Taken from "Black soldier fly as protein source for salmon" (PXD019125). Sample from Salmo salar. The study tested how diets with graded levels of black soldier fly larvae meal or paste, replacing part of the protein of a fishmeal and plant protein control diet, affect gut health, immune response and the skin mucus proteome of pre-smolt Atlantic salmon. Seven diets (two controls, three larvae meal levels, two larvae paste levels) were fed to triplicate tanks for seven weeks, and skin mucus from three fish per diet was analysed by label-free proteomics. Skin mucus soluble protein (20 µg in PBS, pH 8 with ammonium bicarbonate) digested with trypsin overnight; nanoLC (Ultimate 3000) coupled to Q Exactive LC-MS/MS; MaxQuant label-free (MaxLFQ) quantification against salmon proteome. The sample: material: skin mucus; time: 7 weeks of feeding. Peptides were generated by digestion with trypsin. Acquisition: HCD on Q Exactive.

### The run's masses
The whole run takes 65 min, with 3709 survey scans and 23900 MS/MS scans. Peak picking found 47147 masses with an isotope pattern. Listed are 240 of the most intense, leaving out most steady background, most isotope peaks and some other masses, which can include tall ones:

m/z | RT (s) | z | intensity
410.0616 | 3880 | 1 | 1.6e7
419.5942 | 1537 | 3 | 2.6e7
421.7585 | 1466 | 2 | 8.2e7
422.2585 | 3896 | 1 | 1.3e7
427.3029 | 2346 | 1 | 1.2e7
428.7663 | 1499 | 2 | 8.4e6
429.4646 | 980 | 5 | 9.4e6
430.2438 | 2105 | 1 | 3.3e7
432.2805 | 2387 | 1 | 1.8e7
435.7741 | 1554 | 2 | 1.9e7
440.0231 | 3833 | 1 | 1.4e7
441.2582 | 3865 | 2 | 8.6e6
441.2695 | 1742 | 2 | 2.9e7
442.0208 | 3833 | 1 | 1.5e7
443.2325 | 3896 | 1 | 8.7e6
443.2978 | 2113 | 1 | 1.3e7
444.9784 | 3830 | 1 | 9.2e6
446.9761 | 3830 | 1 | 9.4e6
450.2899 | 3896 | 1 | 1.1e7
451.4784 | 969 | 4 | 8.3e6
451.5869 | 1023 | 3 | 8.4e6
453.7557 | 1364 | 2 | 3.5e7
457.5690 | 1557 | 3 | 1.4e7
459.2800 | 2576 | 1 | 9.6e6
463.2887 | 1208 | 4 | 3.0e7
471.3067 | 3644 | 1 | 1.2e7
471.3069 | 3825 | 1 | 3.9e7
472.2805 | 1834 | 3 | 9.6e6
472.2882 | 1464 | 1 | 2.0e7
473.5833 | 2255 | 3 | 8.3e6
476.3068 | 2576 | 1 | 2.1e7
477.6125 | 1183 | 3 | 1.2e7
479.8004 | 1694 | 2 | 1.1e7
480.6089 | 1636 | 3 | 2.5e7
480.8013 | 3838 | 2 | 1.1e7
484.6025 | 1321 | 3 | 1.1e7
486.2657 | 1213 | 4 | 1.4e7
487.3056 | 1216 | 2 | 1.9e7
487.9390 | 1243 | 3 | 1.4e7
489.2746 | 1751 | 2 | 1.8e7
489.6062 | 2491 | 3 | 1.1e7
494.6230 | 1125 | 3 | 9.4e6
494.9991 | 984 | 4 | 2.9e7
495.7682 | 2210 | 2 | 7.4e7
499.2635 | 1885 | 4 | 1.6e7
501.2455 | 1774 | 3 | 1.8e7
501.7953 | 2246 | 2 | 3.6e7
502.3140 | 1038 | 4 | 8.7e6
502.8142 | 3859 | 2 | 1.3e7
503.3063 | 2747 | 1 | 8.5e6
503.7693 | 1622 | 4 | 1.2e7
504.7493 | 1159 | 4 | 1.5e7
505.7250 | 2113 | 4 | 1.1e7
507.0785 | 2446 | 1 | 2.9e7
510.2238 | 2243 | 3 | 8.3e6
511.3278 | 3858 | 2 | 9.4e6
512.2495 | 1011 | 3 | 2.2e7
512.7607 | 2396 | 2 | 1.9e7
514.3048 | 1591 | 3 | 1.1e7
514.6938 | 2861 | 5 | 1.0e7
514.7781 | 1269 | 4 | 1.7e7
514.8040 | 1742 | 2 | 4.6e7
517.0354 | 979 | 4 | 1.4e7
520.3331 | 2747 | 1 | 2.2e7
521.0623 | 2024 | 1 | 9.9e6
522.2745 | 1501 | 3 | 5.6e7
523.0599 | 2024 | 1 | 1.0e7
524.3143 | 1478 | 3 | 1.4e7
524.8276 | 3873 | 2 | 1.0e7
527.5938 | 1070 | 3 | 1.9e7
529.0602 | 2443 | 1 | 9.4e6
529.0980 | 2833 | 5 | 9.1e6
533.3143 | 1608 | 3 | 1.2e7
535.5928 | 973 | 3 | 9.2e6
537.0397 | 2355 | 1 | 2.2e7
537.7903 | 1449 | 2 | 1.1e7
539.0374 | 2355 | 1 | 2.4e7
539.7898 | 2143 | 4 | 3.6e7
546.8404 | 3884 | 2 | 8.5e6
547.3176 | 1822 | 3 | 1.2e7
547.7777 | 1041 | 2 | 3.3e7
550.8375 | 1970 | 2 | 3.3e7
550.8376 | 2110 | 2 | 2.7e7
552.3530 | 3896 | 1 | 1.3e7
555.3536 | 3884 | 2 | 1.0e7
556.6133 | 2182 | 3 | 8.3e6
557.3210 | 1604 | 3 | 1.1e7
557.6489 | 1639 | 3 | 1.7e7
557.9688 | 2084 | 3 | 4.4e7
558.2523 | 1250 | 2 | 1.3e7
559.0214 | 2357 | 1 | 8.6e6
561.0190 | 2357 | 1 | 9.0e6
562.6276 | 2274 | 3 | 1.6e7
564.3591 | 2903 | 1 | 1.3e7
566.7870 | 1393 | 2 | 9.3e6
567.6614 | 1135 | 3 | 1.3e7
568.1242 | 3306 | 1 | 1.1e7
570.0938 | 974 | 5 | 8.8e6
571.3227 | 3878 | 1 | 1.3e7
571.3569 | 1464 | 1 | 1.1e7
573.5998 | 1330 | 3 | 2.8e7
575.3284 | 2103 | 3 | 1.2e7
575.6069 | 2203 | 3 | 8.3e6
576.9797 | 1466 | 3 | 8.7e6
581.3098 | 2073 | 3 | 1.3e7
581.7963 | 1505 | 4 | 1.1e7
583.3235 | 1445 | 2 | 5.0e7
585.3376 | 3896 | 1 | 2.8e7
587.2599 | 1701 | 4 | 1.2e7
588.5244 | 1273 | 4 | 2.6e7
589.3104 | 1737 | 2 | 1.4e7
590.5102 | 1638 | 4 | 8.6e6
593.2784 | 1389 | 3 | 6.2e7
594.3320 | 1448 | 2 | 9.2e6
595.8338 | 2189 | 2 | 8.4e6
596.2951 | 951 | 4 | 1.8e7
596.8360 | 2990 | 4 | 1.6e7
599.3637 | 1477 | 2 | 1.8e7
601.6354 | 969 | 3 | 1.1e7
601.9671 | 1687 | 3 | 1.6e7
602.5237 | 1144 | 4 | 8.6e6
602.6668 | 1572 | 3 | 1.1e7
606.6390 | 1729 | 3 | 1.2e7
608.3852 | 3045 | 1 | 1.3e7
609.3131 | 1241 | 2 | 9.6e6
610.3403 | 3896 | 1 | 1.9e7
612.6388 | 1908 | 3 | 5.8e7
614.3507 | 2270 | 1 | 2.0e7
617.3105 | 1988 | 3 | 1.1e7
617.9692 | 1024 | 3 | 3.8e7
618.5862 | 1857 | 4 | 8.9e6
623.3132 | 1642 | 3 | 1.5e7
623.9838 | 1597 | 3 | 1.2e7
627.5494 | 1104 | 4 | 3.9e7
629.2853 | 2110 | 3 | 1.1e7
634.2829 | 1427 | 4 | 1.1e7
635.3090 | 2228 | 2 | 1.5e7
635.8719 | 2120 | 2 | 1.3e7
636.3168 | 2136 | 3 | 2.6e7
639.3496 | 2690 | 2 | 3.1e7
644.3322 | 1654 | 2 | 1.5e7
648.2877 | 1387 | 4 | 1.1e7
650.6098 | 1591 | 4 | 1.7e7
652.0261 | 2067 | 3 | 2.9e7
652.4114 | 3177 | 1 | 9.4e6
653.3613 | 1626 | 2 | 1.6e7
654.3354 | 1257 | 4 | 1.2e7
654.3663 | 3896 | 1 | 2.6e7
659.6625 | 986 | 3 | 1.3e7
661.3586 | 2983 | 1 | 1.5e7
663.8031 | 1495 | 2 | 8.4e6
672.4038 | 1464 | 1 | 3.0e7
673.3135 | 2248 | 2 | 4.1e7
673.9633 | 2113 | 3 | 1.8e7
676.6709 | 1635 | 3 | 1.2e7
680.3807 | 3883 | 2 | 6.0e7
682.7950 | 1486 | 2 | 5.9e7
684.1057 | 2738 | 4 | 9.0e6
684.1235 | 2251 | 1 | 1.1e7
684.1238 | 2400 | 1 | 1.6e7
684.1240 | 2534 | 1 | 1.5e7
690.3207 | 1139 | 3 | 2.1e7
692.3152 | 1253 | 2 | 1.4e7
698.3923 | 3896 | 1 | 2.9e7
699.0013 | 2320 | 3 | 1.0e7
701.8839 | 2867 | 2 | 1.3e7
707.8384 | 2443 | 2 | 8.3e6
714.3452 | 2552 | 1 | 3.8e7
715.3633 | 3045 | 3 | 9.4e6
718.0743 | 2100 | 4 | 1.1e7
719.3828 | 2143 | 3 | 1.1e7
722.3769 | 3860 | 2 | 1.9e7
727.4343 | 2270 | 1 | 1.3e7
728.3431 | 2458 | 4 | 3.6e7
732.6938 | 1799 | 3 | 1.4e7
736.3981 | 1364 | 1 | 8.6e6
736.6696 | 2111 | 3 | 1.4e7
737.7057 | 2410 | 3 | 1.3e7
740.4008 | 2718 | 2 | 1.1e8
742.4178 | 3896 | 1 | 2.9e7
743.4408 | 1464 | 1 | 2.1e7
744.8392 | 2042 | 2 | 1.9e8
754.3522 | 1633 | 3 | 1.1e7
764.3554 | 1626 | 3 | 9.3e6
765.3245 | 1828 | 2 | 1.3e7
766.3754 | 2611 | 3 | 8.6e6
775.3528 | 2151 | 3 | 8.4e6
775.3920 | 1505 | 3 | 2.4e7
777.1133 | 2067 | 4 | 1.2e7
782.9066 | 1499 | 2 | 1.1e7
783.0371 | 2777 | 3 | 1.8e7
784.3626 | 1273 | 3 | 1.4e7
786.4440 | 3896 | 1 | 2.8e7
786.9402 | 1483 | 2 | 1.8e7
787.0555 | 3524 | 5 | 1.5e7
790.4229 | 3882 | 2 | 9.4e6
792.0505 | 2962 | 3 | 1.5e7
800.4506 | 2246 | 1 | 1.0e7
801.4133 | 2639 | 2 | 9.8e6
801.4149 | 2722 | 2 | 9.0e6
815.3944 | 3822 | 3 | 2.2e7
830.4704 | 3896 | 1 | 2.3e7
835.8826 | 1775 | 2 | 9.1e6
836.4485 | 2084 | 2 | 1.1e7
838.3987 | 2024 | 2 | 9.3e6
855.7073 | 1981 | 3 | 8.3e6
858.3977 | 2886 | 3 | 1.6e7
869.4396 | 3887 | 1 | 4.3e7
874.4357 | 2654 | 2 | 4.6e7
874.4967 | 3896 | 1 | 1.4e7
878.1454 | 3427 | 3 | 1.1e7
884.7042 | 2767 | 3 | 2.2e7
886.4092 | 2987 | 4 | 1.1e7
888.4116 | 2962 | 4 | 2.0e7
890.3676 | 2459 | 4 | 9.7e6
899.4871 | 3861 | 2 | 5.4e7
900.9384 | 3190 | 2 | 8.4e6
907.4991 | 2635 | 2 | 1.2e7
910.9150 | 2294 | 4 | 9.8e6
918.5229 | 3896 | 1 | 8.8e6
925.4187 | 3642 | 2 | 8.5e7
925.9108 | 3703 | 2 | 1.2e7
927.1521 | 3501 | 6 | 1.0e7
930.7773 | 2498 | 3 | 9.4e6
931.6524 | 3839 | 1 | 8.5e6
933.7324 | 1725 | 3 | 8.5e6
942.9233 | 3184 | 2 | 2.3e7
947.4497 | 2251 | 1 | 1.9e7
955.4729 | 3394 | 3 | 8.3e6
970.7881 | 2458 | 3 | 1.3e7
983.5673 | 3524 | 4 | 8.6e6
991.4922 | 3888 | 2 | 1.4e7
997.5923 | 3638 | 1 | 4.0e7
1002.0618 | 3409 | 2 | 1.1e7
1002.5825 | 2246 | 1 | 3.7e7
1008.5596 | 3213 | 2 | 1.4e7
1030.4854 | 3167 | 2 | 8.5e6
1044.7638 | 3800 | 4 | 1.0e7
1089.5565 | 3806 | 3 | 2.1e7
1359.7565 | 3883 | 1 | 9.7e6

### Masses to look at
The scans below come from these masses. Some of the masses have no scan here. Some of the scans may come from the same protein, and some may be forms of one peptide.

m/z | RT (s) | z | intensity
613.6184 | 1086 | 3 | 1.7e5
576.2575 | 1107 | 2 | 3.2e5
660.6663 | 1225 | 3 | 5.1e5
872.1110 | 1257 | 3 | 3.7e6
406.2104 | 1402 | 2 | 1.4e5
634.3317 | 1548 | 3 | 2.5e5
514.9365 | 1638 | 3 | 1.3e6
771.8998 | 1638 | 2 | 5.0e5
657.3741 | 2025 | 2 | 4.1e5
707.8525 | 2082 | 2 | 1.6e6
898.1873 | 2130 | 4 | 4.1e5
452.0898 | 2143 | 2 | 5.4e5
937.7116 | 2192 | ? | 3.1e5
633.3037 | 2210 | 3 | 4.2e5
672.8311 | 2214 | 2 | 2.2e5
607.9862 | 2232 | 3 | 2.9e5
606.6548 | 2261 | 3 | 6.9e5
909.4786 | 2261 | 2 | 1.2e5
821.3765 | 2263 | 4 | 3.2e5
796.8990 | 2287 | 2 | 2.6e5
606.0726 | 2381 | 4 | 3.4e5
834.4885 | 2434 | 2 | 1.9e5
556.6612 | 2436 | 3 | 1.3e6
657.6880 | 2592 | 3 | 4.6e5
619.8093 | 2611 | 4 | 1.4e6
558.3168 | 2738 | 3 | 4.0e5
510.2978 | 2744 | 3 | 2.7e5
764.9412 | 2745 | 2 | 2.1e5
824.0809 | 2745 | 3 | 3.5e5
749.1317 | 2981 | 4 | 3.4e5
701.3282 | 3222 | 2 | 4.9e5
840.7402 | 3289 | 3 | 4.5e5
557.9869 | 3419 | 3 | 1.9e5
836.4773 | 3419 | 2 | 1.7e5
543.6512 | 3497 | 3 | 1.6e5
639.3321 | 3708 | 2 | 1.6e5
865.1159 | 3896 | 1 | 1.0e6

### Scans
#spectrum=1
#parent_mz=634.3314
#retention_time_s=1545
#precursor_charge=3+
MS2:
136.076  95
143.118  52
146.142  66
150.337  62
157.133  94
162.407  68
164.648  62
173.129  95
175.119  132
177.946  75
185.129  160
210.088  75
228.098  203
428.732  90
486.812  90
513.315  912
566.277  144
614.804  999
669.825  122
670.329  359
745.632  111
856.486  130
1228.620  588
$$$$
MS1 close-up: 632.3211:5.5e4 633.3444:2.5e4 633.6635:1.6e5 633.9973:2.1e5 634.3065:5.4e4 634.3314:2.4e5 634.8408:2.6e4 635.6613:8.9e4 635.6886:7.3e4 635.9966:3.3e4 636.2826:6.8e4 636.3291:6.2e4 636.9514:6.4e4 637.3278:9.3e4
Peptide candidates:
  GTSLALQPC[Carbamidomethyl]DNTKPQLR with an M+2 precursor, probability 90%
From: Polypeptide N-acetylgalactosaminyltransferase (LOC106581818, A0A1S3NWM6)
Ion assignments: y10 2+ 614.804; y4 513.315; y10 1228.620; y11-NH3 2+ 670.329; b3-H2O 228.098; int LA 185.129; y9 2+ 566.277; y1 175.119; y7 856.486; y11-H2O 2+ 669.825; int LA-CO 157.133

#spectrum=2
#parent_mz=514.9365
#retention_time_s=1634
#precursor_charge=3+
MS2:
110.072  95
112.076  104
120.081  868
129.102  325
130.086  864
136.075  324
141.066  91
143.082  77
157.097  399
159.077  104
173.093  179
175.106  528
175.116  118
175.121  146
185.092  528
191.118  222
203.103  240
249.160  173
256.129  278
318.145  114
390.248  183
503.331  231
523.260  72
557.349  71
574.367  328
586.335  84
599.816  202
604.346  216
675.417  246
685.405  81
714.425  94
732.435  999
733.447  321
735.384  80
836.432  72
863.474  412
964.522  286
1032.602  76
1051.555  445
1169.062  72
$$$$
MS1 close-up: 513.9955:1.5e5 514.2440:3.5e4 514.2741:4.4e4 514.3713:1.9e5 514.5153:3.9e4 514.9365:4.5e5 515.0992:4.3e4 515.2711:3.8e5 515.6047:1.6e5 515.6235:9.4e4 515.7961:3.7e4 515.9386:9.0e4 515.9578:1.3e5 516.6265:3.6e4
Peptide candidates:
  TTAAFSTMGTALSRK, probability 99%
From: Tumor protein D54 isoform X1 (LOC106572880, A0A1S3MII4)
Ion assignments: y7 732.435; Imm-F 120.081; y1-NH3 130.086; a2 175.106; b2-H2O 185.092; y10 1051.555; y8 863.474; y5 574.367; y1-H2O 129.102; y9 964.522; b3-H2O 256.129; y6 675.417; b2 203.103; y4 503.331; y11 2+ 599.816; y3 390.248; int TA 173.093; int GT 159.077; y7-H2O 714.425; int GT-H2O 141.066; int AA 143.082; y5-NH3 557.349

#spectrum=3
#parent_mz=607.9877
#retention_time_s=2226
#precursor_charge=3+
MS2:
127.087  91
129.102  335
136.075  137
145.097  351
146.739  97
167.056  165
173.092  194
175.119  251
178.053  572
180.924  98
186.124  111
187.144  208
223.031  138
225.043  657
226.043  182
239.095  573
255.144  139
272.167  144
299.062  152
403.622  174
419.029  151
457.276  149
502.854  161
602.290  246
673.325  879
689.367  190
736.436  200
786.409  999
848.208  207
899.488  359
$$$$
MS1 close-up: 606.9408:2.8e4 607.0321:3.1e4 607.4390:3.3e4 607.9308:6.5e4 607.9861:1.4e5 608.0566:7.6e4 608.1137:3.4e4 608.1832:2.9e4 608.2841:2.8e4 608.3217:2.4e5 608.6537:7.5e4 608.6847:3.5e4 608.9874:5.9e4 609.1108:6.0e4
Peptide candidates:
  ATNSALVEHLIAENSPR, probability 99%
From: Polypeptide N-acetylgalactosaminyltransferase (LOC106581818, A0A1S3NWM6)
Ion assignments: b8 786.409; y6 673.325; y8 899.488; a2 145.097; y1 175.119; y5 602.290; b2 173.092; y12 2+ 689.367; y2 272.167; y2-NH3 255.144

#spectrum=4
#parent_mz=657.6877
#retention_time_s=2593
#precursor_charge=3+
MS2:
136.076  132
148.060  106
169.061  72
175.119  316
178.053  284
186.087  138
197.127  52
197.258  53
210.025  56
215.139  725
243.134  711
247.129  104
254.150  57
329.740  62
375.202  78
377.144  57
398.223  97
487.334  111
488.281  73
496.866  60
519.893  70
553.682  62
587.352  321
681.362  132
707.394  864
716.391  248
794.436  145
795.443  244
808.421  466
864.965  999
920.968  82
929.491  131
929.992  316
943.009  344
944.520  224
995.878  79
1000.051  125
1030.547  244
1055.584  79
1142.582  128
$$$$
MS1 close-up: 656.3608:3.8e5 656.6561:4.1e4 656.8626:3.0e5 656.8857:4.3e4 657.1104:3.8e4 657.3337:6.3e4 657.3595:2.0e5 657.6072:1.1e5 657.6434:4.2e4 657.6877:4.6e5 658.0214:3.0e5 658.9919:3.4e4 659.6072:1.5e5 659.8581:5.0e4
Peptide candidates:
  LELSDNRISGGLEVLAER, probability 99%
From: Acidic leucine-rich nuclear phosphoprotein 32 family member (an32a, A0A1S3QKC6)
Ion assignments: y16 2+ 864.965; y13 2+ 707.394; a2 215.139; b2 243.134; y15 2+ 808.421; y5 587.352; y1 175.119; y6 716.391; y10 1030.547; y17 2+ 929.491; b11 1142.582; y17-NH3 2+ 920.968; y3 375.202; y4 488.281

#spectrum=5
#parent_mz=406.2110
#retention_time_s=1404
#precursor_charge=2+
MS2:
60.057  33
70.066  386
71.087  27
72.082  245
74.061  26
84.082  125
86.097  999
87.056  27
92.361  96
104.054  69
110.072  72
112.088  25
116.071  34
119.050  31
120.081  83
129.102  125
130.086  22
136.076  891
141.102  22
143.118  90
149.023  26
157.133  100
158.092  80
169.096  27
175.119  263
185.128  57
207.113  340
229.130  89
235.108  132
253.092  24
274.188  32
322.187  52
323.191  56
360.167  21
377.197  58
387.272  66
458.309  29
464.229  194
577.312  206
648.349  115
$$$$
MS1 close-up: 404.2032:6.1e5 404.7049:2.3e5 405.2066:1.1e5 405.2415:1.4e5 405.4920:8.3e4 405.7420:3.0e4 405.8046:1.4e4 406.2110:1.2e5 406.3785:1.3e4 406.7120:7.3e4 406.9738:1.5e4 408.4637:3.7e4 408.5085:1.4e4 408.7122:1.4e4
Peptide candidates:
  YAISMAR, probability 90%
From: Plastin-2 (LOC106582249, A0A1S3NZ03)
Ion assignments: Imm-L/I 86.097; Imm-Y 136.076; a2 207.113; y1 175.119; y5 577.312; y4 464.229; b2 235.108; y6 648.349; int AI-CO 157.133; y2-NH3 229.130; y1-NH3 158.092; Imm-M 104.054; y3 377.197; int AI 185.128; Imm-R-NH3 112.088; y3-NH3 360.167

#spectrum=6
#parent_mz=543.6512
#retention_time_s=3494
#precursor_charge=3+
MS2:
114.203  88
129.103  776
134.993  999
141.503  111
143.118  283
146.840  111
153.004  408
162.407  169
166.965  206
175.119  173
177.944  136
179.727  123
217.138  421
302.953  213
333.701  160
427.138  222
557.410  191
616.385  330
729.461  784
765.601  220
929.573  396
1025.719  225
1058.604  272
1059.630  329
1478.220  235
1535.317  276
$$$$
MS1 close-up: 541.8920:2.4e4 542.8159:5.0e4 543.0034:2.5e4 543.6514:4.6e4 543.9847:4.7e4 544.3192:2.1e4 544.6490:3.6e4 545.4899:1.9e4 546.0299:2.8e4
Peptide candidates:
  GVMLAVETVIAELKR, probability 90%
From: a variant or close relative of 60 kDa heat shock protein, mitochondrial (LOC106586369, A0A1S3PN43)
Ion assignments: y6 729.461; a2 129.103; y8 929.573; y5 616.385; y9 1058.604; y1 175.119

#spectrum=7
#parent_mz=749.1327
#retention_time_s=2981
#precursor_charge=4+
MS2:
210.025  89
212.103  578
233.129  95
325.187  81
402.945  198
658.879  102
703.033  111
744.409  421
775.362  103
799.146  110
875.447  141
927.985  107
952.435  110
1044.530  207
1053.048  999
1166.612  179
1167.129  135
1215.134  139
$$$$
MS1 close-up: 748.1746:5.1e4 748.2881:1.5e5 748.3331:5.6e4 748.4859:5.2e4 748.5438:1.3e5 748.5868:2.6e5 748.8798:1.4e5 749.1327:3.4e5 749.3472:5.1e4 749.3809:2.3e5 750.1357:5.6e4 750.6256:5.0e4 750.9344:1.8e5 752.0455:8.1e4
Peptide candidates:
  LGMDFPNLPYLEDGDRKIVQSNAIMR with an M+1 precursor, probability 60%
  another sequence or form, probability 40%
From: glutathione transferase (gstm.1, A0ABM3CQI8), if the peptide is right
Ion assignments: y18 2+ 1053.048; int PN 212.103; y13 2+ 744.409; y18-NH3 2+ 1044.530; y20 2+ 1166.612; y21 2+ 1215.134; int PNL 325.187

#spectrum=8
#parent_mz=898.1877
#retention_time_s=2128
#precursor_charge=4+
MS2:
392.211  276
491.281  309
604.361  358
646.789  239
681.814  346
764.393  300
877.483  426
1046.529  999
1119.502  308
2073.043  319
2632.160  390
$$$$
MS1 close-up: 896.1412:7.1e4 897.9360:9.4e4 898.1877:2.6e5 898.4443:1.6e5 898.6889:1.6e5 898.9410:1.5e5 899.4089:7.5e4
Peptide candidates:
  NLDKKATDDESNELGC[Carbamidomethyl]LHQNSITQLC[Carbamidomethyl]IVSGTK with an M+1 precursor, probability 55%
  another sequence or form, probability 45%
From: Actin-related protein 2/3 complex subunit 1A-A (zgc:86896, A0ABM3EL54), if the peptide is right
Ion assignments: y8 877.483; y6 604.361; y5 491.281; y7 764.393; y4 392.211

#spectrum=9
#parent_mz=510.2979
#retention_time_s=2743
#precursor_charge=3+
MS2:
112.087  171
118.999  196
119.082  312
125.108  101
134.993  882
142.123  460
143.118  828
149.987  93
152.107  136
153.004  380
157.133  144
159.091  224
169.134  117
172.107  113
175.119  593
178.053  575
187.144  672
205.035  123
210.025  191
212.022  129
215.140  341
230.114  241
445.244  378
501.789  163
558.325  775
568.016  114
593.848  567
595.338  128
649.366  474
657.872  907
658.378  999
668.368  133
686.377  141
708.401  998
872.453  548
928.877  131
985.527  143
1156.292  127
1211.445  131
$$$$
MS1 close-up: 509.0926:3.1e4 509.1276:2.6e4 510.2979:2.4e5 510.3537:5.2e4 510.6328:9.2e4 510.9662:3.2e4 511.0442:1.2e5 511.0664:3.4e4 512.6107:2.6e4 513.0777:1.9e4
Peptide candidates:
  LTQALLWQLMRR, probability 99%
From: Plastin-2 (LOC106582249, A0A1S3NZ03)
Ion assignments: y10 2+ isotope 658.378; y11 2+ 708.401; y10 2+ 657.872; y8 2+ 558.325; a2 187.144; y1 175.119; y9 2+ 593.848; y6-NH3 872.453; y10-NH3 2+ 649.366; y6 2+ 445.244; b2 215.140; int TQ 230.114; Imm-W 159.091; Imm-R-NH3 112.087; y7 2+ 501.789; y7-NH3 985.527; y5-NH3 686.377

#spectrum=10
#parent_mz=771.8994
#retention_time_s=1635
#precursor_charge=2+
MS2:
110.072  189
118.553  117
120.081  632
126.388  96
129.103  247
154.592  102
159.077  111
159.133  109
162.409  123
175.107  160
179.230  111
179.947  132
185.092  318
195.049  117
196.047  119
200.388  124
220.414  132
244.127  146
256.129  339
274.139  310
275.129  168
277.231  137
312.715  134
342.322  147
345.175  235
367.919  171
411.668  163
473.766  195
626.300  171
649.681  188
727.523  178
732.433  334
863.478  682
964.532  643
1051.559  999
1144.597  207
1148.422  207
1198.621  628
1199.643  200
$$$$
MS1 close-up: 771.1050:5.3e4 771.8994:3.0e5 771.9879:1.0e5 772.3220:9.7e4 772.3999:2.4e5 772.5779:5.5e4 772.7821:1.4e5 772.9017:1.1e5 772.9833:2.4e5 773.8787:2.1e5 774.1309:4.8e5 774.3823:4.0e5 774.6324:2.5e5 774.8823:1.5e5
Same neutral mass as scan 2, in a different charge state and at about the same time. Recurring here: scan 2's y7, y8, y9 and y10.
Peptide candidates:
  TTAAFSTMGTALSRK, probability 90%
From: Tumor protein D54 isoform X1 (LOC106572880, A0A1S3MII4)
Ion assignments: y10 1051.559; y8 863.478; y9 964.532; Imm-F 120.081; y11 1198.621; b3-H2O 256.129; y7 732.433; b2-H2O 185.092; b3 274.139; y1-H2O 129.103; b4 345.175; y9-H2O 2+ 473.766; a2 175.107; int TAA 244.127; int GT 159.077

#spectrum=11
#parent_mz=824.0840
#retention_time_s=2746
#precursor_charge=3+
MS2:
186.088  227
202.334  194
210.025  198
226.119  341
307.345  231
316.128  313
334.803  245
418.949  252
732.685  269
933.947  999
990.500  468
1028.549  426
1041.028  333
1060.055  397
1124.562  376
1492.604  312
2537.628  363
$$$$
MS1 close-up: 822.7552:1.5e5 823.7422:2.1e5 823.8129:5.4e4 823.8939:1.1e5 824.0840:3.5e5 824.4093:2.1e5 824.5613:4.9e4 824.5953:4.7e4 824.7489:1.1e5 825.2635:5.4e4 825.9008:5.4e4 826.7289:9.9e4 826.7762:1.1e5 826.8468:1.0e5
Peptide candidates:
  GQEFRPTLVIDESGAHELVTN[Deamidated]GV with an M+1 precursor, probability 35%
  GQEFRPTLVIDESGAHELVTNGV with an M+2 precursor, probability 25%
  another sequence or form, probability 40%
From: UDP-N-acetylhexosamine pyrophosphorylase isoform X1 (LOC106584139, A0A1S3PA89), if the peptide is right
Ion assignments (top candidate): b17 2+ 933.947; b18 2+ 990.500; b9 1028.549; b2 186.088

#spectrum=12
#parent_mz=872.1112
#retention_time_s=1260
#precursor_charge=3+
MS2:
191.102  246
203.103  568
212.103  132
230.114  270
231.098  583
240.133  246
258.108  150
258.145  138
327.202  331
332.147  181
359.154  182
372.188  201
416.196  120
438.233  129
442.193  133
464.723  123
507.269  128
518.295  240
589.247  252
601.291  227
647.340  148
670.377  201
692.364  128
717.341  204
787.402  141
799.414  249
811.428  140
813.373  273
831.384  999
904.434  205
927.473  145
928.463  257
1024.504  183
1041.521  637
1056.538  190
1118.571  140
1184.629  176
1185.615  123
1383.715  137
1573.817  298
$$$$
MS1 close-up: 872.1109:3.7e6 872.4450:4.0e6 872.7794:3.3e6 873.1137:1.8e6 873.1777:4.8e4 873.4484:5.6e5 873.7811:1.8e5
Peptide candidates: unidentified

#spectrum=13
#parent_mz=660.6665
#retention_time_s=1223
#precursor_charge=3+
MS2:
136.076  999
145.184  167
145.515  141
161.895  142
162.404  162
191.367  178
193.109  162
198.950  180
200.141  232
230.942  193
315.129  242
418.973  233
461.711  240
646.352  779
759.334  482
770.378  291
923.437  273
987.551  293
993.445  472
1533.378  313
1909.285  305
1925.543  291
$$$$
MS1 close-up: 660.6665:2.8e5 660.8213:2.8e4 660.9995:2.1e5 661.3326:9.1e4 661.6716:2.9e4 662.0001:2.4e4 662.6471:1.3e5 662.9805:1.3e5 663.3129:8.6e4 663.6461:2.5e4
Peptide candidates:
  KLENC[Carbamidomethyl]NYAVELGKNEAK, probability 90%
From: a variant or close relative of Plastin-2 (LOC106582249, A0A1S3NZ03)
Ion assignments: Imm-Y 136.076; y6 646.352; b6 759.334; b8 993.445; y9 987.551; int NEA 315.129; b7 2+ 461.711; y2-H2O 200.141

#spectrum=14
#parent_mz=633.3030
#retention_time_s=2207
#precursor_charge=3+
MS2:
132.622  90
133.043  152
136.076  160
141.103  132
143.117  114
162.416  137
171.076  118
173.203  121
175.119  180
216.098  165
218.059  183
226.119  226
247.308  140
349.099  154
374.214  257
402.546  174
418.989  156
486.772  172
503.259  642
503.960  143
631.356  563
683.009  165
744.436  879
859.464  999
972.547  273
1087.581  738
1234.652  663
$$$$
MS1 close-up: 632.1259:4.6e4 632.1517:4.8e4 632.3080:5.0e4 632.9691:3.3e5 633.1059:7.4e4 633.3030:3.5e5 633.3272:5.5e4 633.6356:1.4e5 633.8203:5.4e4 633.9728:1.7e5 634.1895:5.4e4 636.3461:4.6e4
Peptide candidates:
  VC[Carbamidomethyl]GMNTFDIDLKEAQR with an M+1 precursor, probability 99%
From: Density-regulated protein (DENR, B5XBK2)
Ion assignments: y7 859.464; y6 744.436; y9 1087.581; y10 1234.652; y4 503.259; y5 631.356; y8 972.547; y3 374.214; int C[Carbamidomethyl]G 218.059; y1 175.119; y8 2+ 486.772; int NT 216.098; int C[Carbamidomethyl]GM 349.099; Imm-C(cam) 133.043

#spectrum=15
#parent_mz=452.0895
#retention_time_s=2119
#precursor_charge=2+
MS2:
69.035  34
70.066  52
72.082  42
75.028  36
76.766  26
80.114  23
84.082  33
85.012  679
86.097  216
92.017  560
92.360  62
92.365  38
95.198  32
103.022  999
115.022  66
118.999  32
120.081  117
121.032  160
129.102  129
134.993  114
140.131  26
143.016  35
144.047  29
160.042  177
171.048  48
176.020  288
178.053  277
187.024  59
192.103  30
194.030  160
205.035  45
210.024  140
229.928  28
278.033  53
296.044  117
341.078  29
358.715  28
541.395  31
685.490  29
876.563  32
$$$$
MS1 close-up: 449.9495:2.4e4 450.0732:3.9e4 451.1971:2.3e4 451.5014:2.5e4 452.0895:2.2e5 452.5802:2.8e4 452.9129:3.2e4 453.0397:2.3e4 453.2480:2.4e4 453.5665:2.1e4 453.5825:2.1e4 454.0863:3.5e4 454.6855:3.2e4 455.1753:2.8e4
Peptide candidates: no reliable match

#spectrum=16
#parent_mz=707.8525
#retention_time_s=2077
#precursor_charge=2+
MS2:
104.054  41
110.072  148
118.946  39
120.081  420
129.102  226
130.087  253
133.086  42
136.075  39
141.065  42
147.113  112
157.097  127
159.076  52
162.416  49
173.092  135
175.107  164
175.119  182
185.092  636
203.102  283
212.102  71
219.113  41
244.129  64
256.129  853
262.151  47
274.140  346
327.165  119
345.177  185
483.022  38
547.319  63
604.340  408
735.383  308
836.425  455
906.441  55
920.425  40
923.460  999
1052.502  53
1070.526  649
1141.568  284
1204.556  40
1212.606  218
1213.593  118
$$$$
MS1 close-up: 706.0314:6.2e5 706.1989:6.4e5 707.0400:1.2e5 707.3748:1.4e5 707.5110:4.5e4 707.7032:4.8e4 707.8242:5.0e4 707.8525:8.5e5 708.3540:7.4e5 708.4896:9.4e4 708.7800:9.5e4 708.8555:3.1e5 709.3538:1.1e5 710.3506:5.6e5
Compared with scan 10, the neutral mass is about 128.09 Da lighter. Recurring here: scan 10's b3 and b4. Moved by the same mass: scan 10's y7 to 604.340 (y6 here), y8 to 735.383 (y7 here), y9 to 836.425 (y8 here), y10 to 923.460 (y9 here), y11 to 1070.526 (y10 here).
Peptide candidates:
  TTAAFSTMGTALSR, probability 99%
From: Tumor protein D54 isoform X1 (LOC106572880, A0A1S3MII4)
Ion assignments: y9 923.460; b3-H2O 256.129; y10 1070.526; b2-H2O 185.092; y8 836.425; Imm-F 120.081; y6 604.340; b3 274.140; y7 735.383; y11 1141.568; b2 203.102; y12 1212.606; b4 345.177; y1 175.119; a2 175.107; int TA 173.092; b4-H2O 327.165; int TAA 244.129; y5 547.319; y9-NH3 906.441; int GT 159.076; y2 262.151; int GT-H2O 141.065; Imm-M 104.054; int AF 219.113

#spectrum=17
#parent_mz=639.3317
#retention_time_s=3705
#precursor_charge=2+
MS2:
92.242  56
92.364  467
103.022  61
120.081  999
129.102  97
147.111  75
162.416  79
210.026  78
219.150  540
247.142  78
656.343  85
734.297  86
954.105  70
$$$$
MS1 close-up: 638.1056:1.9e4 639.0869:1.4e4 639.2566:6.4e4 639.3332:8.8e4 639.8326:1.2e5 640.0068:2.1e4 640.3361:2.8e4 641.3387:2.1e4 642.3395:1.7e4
Peptide candidates:
  FVFDIFQFSK, probability 90%
From: UDP-N-acetylhexosamine pyrophosphorylase isoform X1 (LOC106584139, A0A1S3PA89)
Ion assignments: Imm-F 120.081; a2 219.150; y1-H2O 129.102; y5 656.343; b2 247.142; y1 147.111

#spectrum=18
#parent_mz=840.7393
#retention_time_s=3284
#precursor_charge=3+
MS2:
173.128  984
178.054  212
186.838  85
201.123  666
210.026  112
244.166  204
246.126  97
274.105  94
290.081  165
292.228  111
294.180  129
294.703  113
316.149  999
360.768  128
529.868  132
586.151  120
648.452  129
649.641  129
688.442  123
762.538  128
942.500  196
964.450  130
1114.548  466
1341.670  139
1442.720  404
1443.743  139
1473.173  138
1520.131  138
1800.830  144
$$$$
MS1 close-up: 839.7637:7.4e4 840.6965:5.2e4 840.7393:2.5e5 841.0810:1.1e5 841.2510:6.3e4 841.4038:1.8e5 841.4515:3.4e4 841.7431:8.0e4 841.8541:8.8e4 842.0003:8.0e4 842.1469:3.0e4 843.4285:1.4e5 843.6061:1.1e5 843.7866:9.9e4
Peptide candidates:
  SLDLFNC[Carbamidomethyl]EVTNLGDYRESIFK, probability 90%
From: Acidic leucine-rich nuclear phosphoprotein 32 family member (an32a, A0A1S3QKC6)
Ion assignments: b3 316.149; a2 173.128; b2 201.123; y9 1114.548; y12 1442.720; y7 942.500; int C[Carbamidomethyl]E 290.081; y11 1341.670; y16-NH3 2+ 964.450; y2 294.180

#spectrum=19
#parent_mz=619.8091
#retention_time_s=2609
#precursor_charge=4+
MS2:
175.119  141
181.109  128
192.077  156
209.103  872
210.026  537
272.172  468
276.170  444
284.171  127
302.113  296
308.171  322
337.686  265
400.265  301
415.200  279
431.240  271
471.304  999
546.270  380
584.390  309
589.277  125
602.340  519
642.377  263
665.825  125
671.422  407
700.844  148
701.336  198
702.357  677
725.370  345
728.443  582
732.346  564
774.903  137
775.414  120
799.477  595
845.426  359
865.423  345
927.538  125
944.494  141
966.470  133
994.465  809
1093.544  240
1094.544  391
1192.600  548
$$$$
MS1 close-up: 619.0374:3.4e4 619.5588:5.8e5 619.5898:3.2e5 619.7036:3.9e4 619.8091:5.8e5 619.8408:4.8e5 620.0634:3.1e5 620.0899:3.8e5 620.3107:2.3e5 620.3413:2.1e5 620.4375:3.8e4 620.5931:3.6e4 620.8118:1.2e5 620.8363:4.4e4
Peptide candidates:
  AHVDKYSSVGLDGAMVLWDFKH with an M+1 precursor, probability 90%
From: Actin-related protein 2/3 complex subunit 1A-A (zgc:86896, A0ABM3EL54)
Ion assignments: b2 209.103; y5 732.346; y4 546.270; y6 845.426; b3 308.171; int LWD 415.200; y3 431.240; b14 2+ 700.844; y7 944.494; a2 181.109; y2 284.171

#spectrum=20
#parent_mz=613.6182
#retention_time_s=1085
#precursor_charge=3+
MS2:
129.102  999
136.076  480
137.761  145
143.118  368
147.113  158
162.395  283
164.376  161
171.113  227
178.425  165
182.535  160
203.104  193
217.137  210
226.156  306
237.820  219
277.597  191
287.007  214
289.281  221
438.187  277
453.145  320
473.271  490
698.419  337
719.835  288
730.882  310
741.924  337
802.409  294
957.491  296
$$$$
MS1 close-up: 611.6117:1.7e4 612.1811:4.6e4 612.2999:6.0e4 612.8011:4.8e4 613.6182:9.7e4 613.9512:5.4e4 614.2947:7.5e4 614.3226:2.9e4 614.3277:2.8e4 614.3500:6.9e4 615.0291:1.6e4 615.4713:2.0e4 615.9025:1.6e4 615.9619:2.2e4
Peptide candidates:
  GLTEC[Carbamidomethyl]YEC[Carbamidomethyl]QPKPTQK, probability 90%
From: SUMO-activating enzyme subunit 2 (LOC106560931, A0A1S3KMM9)
Ion assignments: y1-H2O 129.102; y4 473.271; Imm-Y 136.076; a2 143.118; y6 698.419; int EC[Carbamidomethyl]Y 453.145; b2 171.113; y1 147.113

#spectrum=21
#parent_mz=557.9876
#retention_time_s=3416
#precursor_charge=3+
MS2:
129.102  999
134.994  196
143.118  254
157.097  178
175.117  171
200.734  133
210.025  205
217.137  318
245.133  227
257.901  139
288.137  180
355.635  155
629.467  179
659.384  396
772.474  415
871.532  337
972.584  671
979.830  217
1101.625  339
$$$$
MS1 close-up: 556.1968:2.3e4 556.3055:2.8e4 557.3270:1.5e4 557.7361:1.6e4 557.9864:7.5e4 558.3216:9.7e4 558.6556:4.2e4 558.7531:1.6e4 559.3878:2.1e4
Peptide candidates:
  GVMLAVETVINELKR, probability 99%
From: 60 kDa heat shock protein, mitochondrial (LOC106586369, A0A1S3PN43)
Ion assignments: a2 129.102; y8 972.584; y6 772.474; y5 659.384; y9 1101.625; y7 871.532; int ML-CO 217.137; int ML 245.133; b3 288.137; b2 157.097; y1 175.117

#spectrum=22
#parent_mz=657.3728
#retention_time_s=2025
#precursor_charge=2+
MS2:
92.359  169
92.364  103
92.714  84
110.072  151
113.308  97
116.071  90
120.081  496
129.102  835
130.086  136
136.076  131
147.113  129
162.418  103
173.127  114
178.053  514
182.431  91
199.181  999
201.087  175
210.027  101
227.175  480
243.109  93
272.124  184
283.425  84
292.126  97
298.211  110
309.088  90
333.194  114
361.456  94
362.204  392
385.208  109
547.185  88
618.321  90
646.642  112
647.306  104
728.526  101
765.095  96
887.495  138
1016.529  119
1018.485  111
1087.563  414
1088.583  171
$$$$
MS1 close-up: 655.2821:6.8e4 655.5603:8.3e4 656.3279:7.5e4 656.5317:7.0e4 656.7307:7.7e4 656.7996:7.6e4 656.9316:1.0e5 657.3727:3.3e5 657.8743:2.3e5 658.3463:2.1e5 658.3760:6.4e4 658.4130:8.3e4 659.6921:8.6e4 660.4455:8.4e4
Peptide candidates:
  LLAEALNQVSQK, probability 90%
From: Protein kinase C (LOC106565827, A0ABM3CMH3)
Ion assignments: a2 199.181; y1-H2O 129.102; b2 227.175; y10 1087.563; y3 362.204; int AEA 272.124; y8 887.495; y1-NH3 130.086; y1 147.113; y9 1016.529; b3 298.211; int LAEA 385.208

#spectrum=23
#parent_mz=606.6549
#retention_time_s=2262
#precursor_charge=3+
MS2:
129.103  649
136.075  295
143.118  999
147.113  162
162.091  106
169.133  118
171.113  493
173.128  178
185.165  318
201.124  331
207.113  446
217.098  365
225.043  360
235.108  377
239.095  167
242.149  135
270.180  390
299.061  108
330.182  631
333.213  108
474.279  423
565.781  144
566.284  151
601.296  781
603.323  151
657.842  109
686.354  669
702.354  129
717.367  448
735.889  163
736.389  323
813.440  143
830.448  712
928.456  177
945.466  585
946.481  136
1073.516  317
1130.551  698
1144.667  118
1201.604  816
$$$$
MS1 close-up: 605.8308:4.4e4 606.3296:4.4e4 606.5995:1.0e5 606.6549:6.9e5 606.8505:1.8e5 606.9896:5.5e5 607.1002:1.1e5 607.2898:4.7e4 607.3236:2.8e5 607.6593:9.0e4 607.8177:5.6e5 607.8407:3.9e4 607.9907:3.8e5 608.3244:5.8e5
Peptide candidates:
  FSLVGIAGQDLNEGNRK, probability 99%
From: Plastin-2 (LOC106582249, A0A1S3NZ03)
Ion assignments: int GI-CO 143.118; y11 1201.604; y11 2+ 601.296; y7 830.448; y10 1130.551; y13 2+ 686.354; y1-H2O 129.103; b3-H2O 330.182; y8 945.466; int GI 171.113; y6 717.367; a2 207.113; y4 474.279; int LVG 270.180; b2 235.108; b2-H2O 217.098; int SL 201.124; int SL-CO 173.128; y8-NH3 928.456; y14 2+ 735.889; y1 147.113; y10 2+ isotope 566.284; y5 603.323; y10 2+ 565.781; int GIA 242.149; y12 2+ 657.842

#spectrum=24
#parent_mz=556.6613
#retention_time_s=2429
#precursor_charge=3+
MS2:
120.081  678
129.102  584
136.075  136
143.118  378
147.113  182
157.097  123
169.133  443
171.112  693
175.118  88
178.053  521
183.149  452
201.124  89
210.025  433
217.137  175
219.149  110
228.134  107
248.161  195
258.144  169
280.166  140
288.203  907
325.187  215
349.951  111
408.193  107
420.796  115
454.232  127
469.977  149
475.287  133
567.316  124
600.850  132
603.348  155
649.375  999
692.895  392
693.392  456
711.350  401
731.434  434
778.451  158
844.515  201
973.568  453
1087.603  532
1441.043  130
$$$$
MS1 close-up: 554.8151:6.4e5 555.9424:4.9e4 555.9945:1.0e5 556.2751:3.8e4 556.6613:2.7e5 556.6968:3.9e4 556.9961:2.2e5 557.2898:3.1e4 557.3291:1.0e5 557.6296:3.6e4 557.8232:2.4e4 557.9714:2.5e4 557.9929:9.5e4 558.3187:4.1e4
Peptide candidates:
  LGLSPLNELKQNLTK, probability 99%
From: Tumor protein D54 isoform X1 (LOC106572880, A0A1S3MII4)
Ion assignments: y11 2+ 649.375; b2 171.112; y1-H2O 129.102; y9 1087.603; y12 2+ isotope 693.392; y8 973.568; y6 731.434; y12 2+ 692.895; a2 143.118; int PLN 325.187; y7 844.515; y2 248.161; y1 147.113; int GLS 258.144; y5 603.348; y4 475.287; y10 2+ 600.850; int PLNE 454.232; int PLNEL 567.316; int LN 228.134; int LS 201.124

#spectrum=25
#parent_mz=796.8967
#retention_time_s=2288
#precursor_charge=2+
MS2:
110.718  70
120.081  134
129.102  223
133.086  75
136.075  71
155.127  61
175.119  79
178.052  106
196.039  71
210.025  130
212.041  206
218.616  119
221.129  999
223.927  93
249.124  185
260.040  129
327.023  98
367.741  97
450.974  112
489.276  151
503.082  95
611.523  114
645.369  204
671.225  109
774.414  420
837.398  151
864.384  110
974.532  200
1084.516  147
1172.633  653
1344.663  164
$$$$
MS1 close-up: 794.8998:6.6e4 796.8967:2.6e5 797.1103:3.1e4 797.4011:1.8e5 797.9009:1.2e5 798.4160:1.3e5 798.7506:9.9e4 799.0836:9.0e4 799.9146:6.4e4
Peptide candidates:
  TFGDPTTVEGVSLNR, probability 99%
From: Phospholipid-transporting ATPase (LOC106572087, A0A1S3ME87)
Ion assignments: a2 221.129; y11 1172.633; y7 774.414; y6 645.369; y9 974.532; b2 249.124; y13 1344.663; y4 489.276; Imm-F 120.081; y1 175.119

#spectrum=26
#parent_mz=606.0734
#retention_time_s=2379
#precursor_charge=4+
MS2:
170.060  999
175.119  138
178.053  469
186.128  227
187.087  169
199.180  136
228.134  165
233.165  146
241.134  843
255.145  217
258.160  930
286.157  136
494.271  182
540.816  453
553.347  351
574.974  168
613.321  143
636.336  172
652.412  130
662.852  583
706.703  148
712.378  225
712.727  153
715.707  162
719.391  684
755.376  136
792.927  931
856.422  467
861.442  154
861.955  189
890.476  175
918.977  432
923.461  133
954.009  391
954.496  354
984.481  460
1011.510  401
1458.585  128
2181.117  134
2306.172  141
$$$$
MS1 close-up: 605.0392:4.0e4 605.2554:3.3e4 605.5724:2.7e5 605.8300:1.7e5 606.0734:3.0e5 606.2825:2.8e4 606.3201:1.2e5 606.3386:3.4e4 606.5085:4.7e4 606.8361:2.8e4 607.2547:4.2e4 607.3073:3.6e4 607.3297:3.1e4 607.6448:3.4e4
Peptide candidates:
  WVLNAGGHFIDENGTRVPAIPR with an M+2 precursor, probability 85%
  another sequence or form, probability 15%
From: UDP-N-acetylhexosamine pyrophosphorylase isoform X1 (LOC106584139, A0A1S3PA89)
Ion assignments: y14 2+ 792.927; a2 258.160; y13 2+ 719.391; y12 2+ 662.852; y10 2+ 540.816; y18 2+ 954.009; y5 553.347; y2-NH3 255.145; y18 3+ 636.336; int LN 228.134; y15 2+ 861.442; y1 175.119; b2 286.157; y6 652.412

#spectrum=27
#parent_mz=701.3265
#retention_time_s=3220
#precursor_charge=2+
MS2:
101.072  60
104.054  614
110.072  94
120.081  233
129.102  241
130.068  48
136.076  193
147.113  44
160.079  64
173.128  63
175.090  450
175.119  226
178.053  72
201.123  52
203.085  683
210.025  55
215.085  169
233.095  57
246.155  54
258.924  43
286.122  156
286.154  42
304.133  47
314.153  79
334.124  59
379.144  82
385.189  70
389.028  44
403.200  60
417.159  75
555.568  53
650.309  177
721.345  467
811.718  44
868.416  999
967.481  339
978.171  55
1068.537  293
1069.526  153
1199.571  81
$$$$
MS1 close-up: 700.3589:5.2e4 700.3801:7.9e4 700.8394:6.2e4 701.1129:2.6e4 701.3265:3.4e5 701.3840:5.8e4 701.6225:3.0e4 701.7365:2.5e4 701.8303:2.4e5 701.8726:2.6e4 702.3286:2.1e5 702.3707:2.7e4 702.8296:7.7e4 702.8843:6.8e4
Peptide candidates:
  MAMTVFAC[Carbamidomethyl]LMAR, probability 99%
From: a variant or close relative of Plastin-2 (LOC106582249, A0A1S3NZ03)
Ion assignments: y7 868.416; b2 203.085; Imm-M 104.054; y6 721.345; a2 175.090; y8 967.481; y9 1068.537; Imm-F 120.081; y1 175.119; y5 650.309; int MT-H2O 215.085; int AMT-H2O 286.122; int FAC[Carbamidomethyl] 379.144; y10 1199.571; b4-H2O 417.159; int TV-CO 173.128; int AMTV 403.200; b3 334.124; int MT 233.095; y2 246.155; int TV 201.123; int AMT 304.133

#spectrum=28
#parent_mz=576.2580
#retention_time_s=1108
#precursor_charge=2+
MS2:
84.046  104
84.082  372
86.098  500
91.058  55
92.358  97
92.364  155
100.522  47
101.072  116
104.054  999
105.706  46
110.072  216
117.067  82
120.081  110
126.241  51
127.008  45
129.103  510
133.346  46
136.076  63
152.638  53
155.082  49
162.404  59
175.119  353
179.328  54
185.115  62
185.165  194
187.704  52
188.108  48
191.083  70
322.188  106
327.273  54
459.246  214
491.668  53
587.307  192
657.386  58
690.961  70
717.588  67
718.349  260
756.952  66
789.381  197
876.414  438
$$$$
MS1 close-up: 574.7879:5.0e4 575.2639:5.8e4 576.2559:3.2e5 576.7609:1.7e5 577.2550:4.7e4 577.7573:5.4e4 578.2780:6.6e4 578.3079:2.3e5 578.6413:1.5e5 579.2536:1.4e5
Peptide candidates:
  GSMSAMQHFR, probability 99%
From: Actin-related protein 2/3 complex subunit 1A-A (zgc:86896, A0ABM3EL54)
Ion assignments: Imm-M 104.054; y7 876.414; y1 175.119; y5 718.349; Imm-H 110.072; y3 459.246; y6 789.381; y4 587.307; Imm-Q 101.072; Imm-F 120.081; y2 322.188; Imm-Q-NH3 84.046; a2 117.067

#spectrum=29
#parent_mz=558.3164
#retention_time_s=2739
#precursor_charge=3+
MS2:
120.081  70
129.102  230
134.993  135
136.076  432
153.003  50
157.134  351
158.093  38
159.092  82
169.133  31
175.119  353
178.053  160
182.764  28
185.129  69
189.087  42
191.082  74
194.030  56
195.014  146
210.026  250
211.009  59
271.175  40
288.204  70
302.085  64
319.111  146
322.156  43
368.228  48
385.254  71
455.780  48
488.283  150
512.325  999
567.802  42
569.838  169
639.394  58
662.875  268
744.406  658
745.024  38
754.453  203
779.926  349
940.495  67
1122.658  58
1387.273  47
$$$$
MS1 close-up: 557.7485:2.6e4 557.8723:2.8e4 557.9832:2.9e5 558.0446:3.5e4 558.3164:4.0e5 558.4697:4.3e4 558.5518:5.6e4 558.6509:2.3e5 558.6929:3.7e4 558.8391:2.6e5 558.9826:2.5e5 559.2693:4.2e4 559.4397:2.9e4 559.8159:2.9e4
Peptide candidates:
  LAYWDIRGLAQPIR with an M+1 precursor, probability 99%
From: glutathione transferase (gstm.1, A0ABM3CQI8)
Ion assignments: y9 2+ 512.325; y12 2+ 744.406; Imm-Y 136.076; y1 175.119; a2 157.134; y13 2+ 779.926; y11 2+ 662.875; y7 754.453; y10 2+ 569.838; Imm-W 159.092; y3 385.254; y2 288.204; b2 185.129; y3-NH3 368.228; y8 2+ 455.780; y2-NH3 271.175; y1-NH3 158.093

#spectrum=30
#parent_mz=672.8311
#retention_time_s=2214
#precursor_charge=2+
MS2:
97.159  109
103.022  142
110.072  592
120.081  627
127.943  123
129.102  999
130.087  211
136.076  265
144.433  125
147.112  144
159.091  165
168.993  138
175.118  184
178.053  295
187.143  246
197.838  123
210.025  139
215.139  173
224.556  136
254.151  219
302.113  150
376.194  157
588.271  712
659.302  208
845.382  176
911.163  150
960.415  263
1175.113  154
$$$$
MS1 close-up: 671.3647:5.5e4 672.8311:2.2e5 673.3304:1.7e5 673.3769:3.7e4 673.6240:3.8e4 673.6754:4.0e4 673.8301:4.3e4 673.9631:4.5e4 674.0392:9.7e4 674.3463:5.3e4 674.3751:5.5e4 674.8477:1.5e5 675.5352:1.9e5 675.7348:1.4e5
Peptide candidates:
  ITGIDWAPDSNR, probability 99%
From: Actin-related protein 2/3 complex subunit 1A-A (zgc:86896, A0ABM3EL54)
Ion assignments: y5 588.271; y8 960.415; a2 187.143; b3-H2O 254.151; y6 659.302; y1 175.118; y7 845.382; b2 215.139; Imm-W 159.091; y3 376.194

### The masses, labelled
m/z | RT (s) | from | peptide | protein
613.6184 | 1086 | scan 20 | GLTEC[Carbamidomethyl]YEC[Carbamidomethyl]QPKPTQK | SUMO-activating enzyme subunit 2 (A0A1S3KMM9)
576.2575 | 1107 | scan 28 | GSMSAMQHFR | Actin-related protein 2/3 complex subunit 1A-A (A0ABM3EL54)
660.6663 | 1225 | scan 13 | KLENC[Carbamidomethyl]NYAVELGKNEAK | a variant or close relative of Plastin-2 (A0A1S3NZ03)
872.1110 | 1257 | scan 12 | unassigned | -
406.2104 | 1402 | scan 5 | YAISMAR | Plastin-2 (A0A1S3NZ03)
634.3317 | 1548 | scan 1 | GTSLALQPC[Carbamidomethyl]DNTKPQLR with an M+2 precursor | Polypeptide N-acetylgalactosaminyltransferase (A0A1S3NWM6)
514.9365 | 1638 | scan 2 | TTAAFSTMGTALSRK | Tumor protein D54 isoform X1 (A0A1S3MII4)
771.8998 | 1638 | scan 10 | TTAAFSTMGTALSRK | Tumor protein D54 isoform X1 (A0A1S3MII4)
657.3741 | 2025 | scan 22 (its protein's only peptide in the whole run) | LLAEALNQVSQK | Protein kinase C (A0ABM3CMH3) (rests on one peptide)
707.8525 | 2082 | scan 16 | TTAAFSTMGTALSR | Tumor protein D54 isoform X1 (A0A1S3MII4)
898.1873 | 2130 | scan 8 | NLDKKATDDESNELGC[Carbamidomethyl]LHQNSITQLC[Carbamidomethyl]IVSGTK with an M+1 precursor (uncertain) | Actin-related protein 2/3 complex subunit 1A-A (A0ABM3EL54), if the peptide is right
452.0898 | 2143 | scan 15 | unassigned | -
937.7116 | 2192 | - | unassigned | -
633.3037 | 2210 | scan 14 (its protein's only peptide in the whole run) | VC[Carbamidomethyl]GMNTFDIDLKEAQR with an M+1 precursor | DENR (rests on one peptide)
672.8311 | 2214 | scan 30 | ITGIDWAPDSNR | Actin-related protein 2/3 complex subunit 1A-A (A0ABM3EL54)
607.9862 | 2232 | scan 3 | ATNSALVEHLIAENSPR | Polypeptide N-acetylgalactosaminyltransferase (A0A1S3NWM6)
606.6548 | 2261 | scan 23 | FSLVGIAGQDLNEGNRK | Plastin-2 (A0A1S3NZ03)
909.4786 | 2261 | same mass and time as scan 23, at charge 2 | FSLVGIAGQDLNEGNRK | Plastin-2 (A0A1S3NZ03)
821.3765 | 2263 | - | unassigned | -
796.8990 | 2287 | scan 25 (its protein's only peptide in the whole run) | TFGDPTTVEGVSLNR | Phospholipid-transporting ATPase (A0A1S3ME87) (rests on one peptide)
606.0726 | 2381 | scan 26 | WVLNAGGHFIDENGTRVPAIPR with an M+2 precursor | UDP-N-acetylhexosamine pyrophosphorylase isoform X1 (A0A1S3PA89)
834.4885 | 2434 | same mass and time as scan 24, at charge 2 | LGLSPLNELKQNLTK | Tumor protein D54 isoform X1 (A0A1S3MII4)
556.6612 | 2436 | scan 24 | LGLSPLNELKQNLTK | Tumor protein D54 isoform X1 (A0A1S3MII4)
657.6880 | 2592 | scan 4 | LELSDNRISGGLEVLAER | an32a
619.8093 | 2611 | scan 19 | AHVDKYSSVGLDGAMVLWDFKH with an M+1 precursor | Actin-related protein 2/3 complex subunit 1A-A (A0ABM3EL54)
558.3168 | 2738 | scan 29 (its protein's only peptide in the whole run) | LAYWDIRGLAQPIR with an M+1 precursor | gstm.1 (rests on one peptide)
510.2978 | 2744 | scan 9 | LTQALLWQLMRR | Plastin-2 (A0A1S3NZ03)
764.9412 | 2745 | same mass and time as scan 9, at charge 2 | LTQALLWQLMRR | Plastin-2 (A0A1S3NZ03)
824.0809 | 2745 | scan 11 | GQEFRPTLVIDESGAHELVTN[Deamidated]GV with an M+1 precursor (only a guess) | UDP-N-acetylhexosamine pyrophosphorylase isoform X1 (A0A1S3PA89), if the peptide is right
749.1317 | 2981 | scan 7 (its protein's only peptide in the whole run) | LGMDFPNLPYLEDGDRKIVQSNAIMR with an M+1 precursor (uncertain) | gstm.1, if the peptide is right (rests on one peptide)
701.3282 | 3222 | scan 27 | MAMTVFAC[Carbamidomethyl]LMAR | a variant or close relative of Plastin-2 (A0A1S3NZ03)
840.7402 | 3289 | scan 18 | SLDLFNC[Carbamidomethyl]EVTNLGDYRESIFK | an32a
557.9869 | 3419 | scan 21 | GVMLAVETVINELKR | 60 kDa heat shock protein, mitochondrial (A0A1S3PN43)
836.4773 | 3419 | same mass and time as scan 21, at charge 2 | GVMLAVETVINELKR | 60 kDa heat shock protein, mitochondrial (A0A1S3PN43)
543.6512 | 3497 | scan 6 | GVMLAVETVIAELKR | a variant or close relative of 60 kDa heat shock protein, mitochondrial (A0A1S3PN43)
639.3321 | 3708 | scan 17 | FVFDIFQFSK | UDP-N-acetylhexosamine pyrophosphorylase isoform X1 (A0A1S3PA89)
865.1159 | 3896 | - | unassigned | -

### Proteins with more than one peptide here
- Scans 1 and 3: 2 peptides of Polypeptide N-acetylgalactosaminyltransferase (LOC106581818, A0A1S3NWM6). These scans cover residues 785-801 and 806-822 of its 857 residues.
- Scans 2, 10, 16 and 24: 3 peptides of Tumor protein D54 isoform X1 (LOC106572880, A0A1S3MII4). These scans cover residues 98-112 and 173-187 of its 261 residues.
- Scans 4 and 18: 2 peptides of Acidic leucine-rich nuclear phosphoprotein 32 family member (an32a, A0A1S3QKC6). These scans cover residues 69-86 and 117-137 of its 260 residues.
- Scans 5, 9, 13, 23 and 27: 5 peptides of Plastin-2 (LOC106582249, A0A1S3NZ03) or of its close relatives.
- Scans 6 and 21: 2 peptides of 60 kDa heat shock protein, mitochondrial (LOC106586369, A0A1S3PN43) or of its close relatives.
- Scans 17 and 26: 2 peptides of UDP-N-acetylhexosamine pyrophosphorylase isoform X1 (LOC106584139, A0A1S3PA89). These scans cover residues 382-391 and 433-454 of its 520 residues. Scan 11 may belong here too.
- Scans 19, 28 and 30: 3 peptides of Actin-related protein 2/3 complex subunit 1A-A (zgc:86896, A0ABM3EL54). These scans cover residues 55-66, 293-302 and 335-356 of its 356 residues. Scan 8 may belong here too.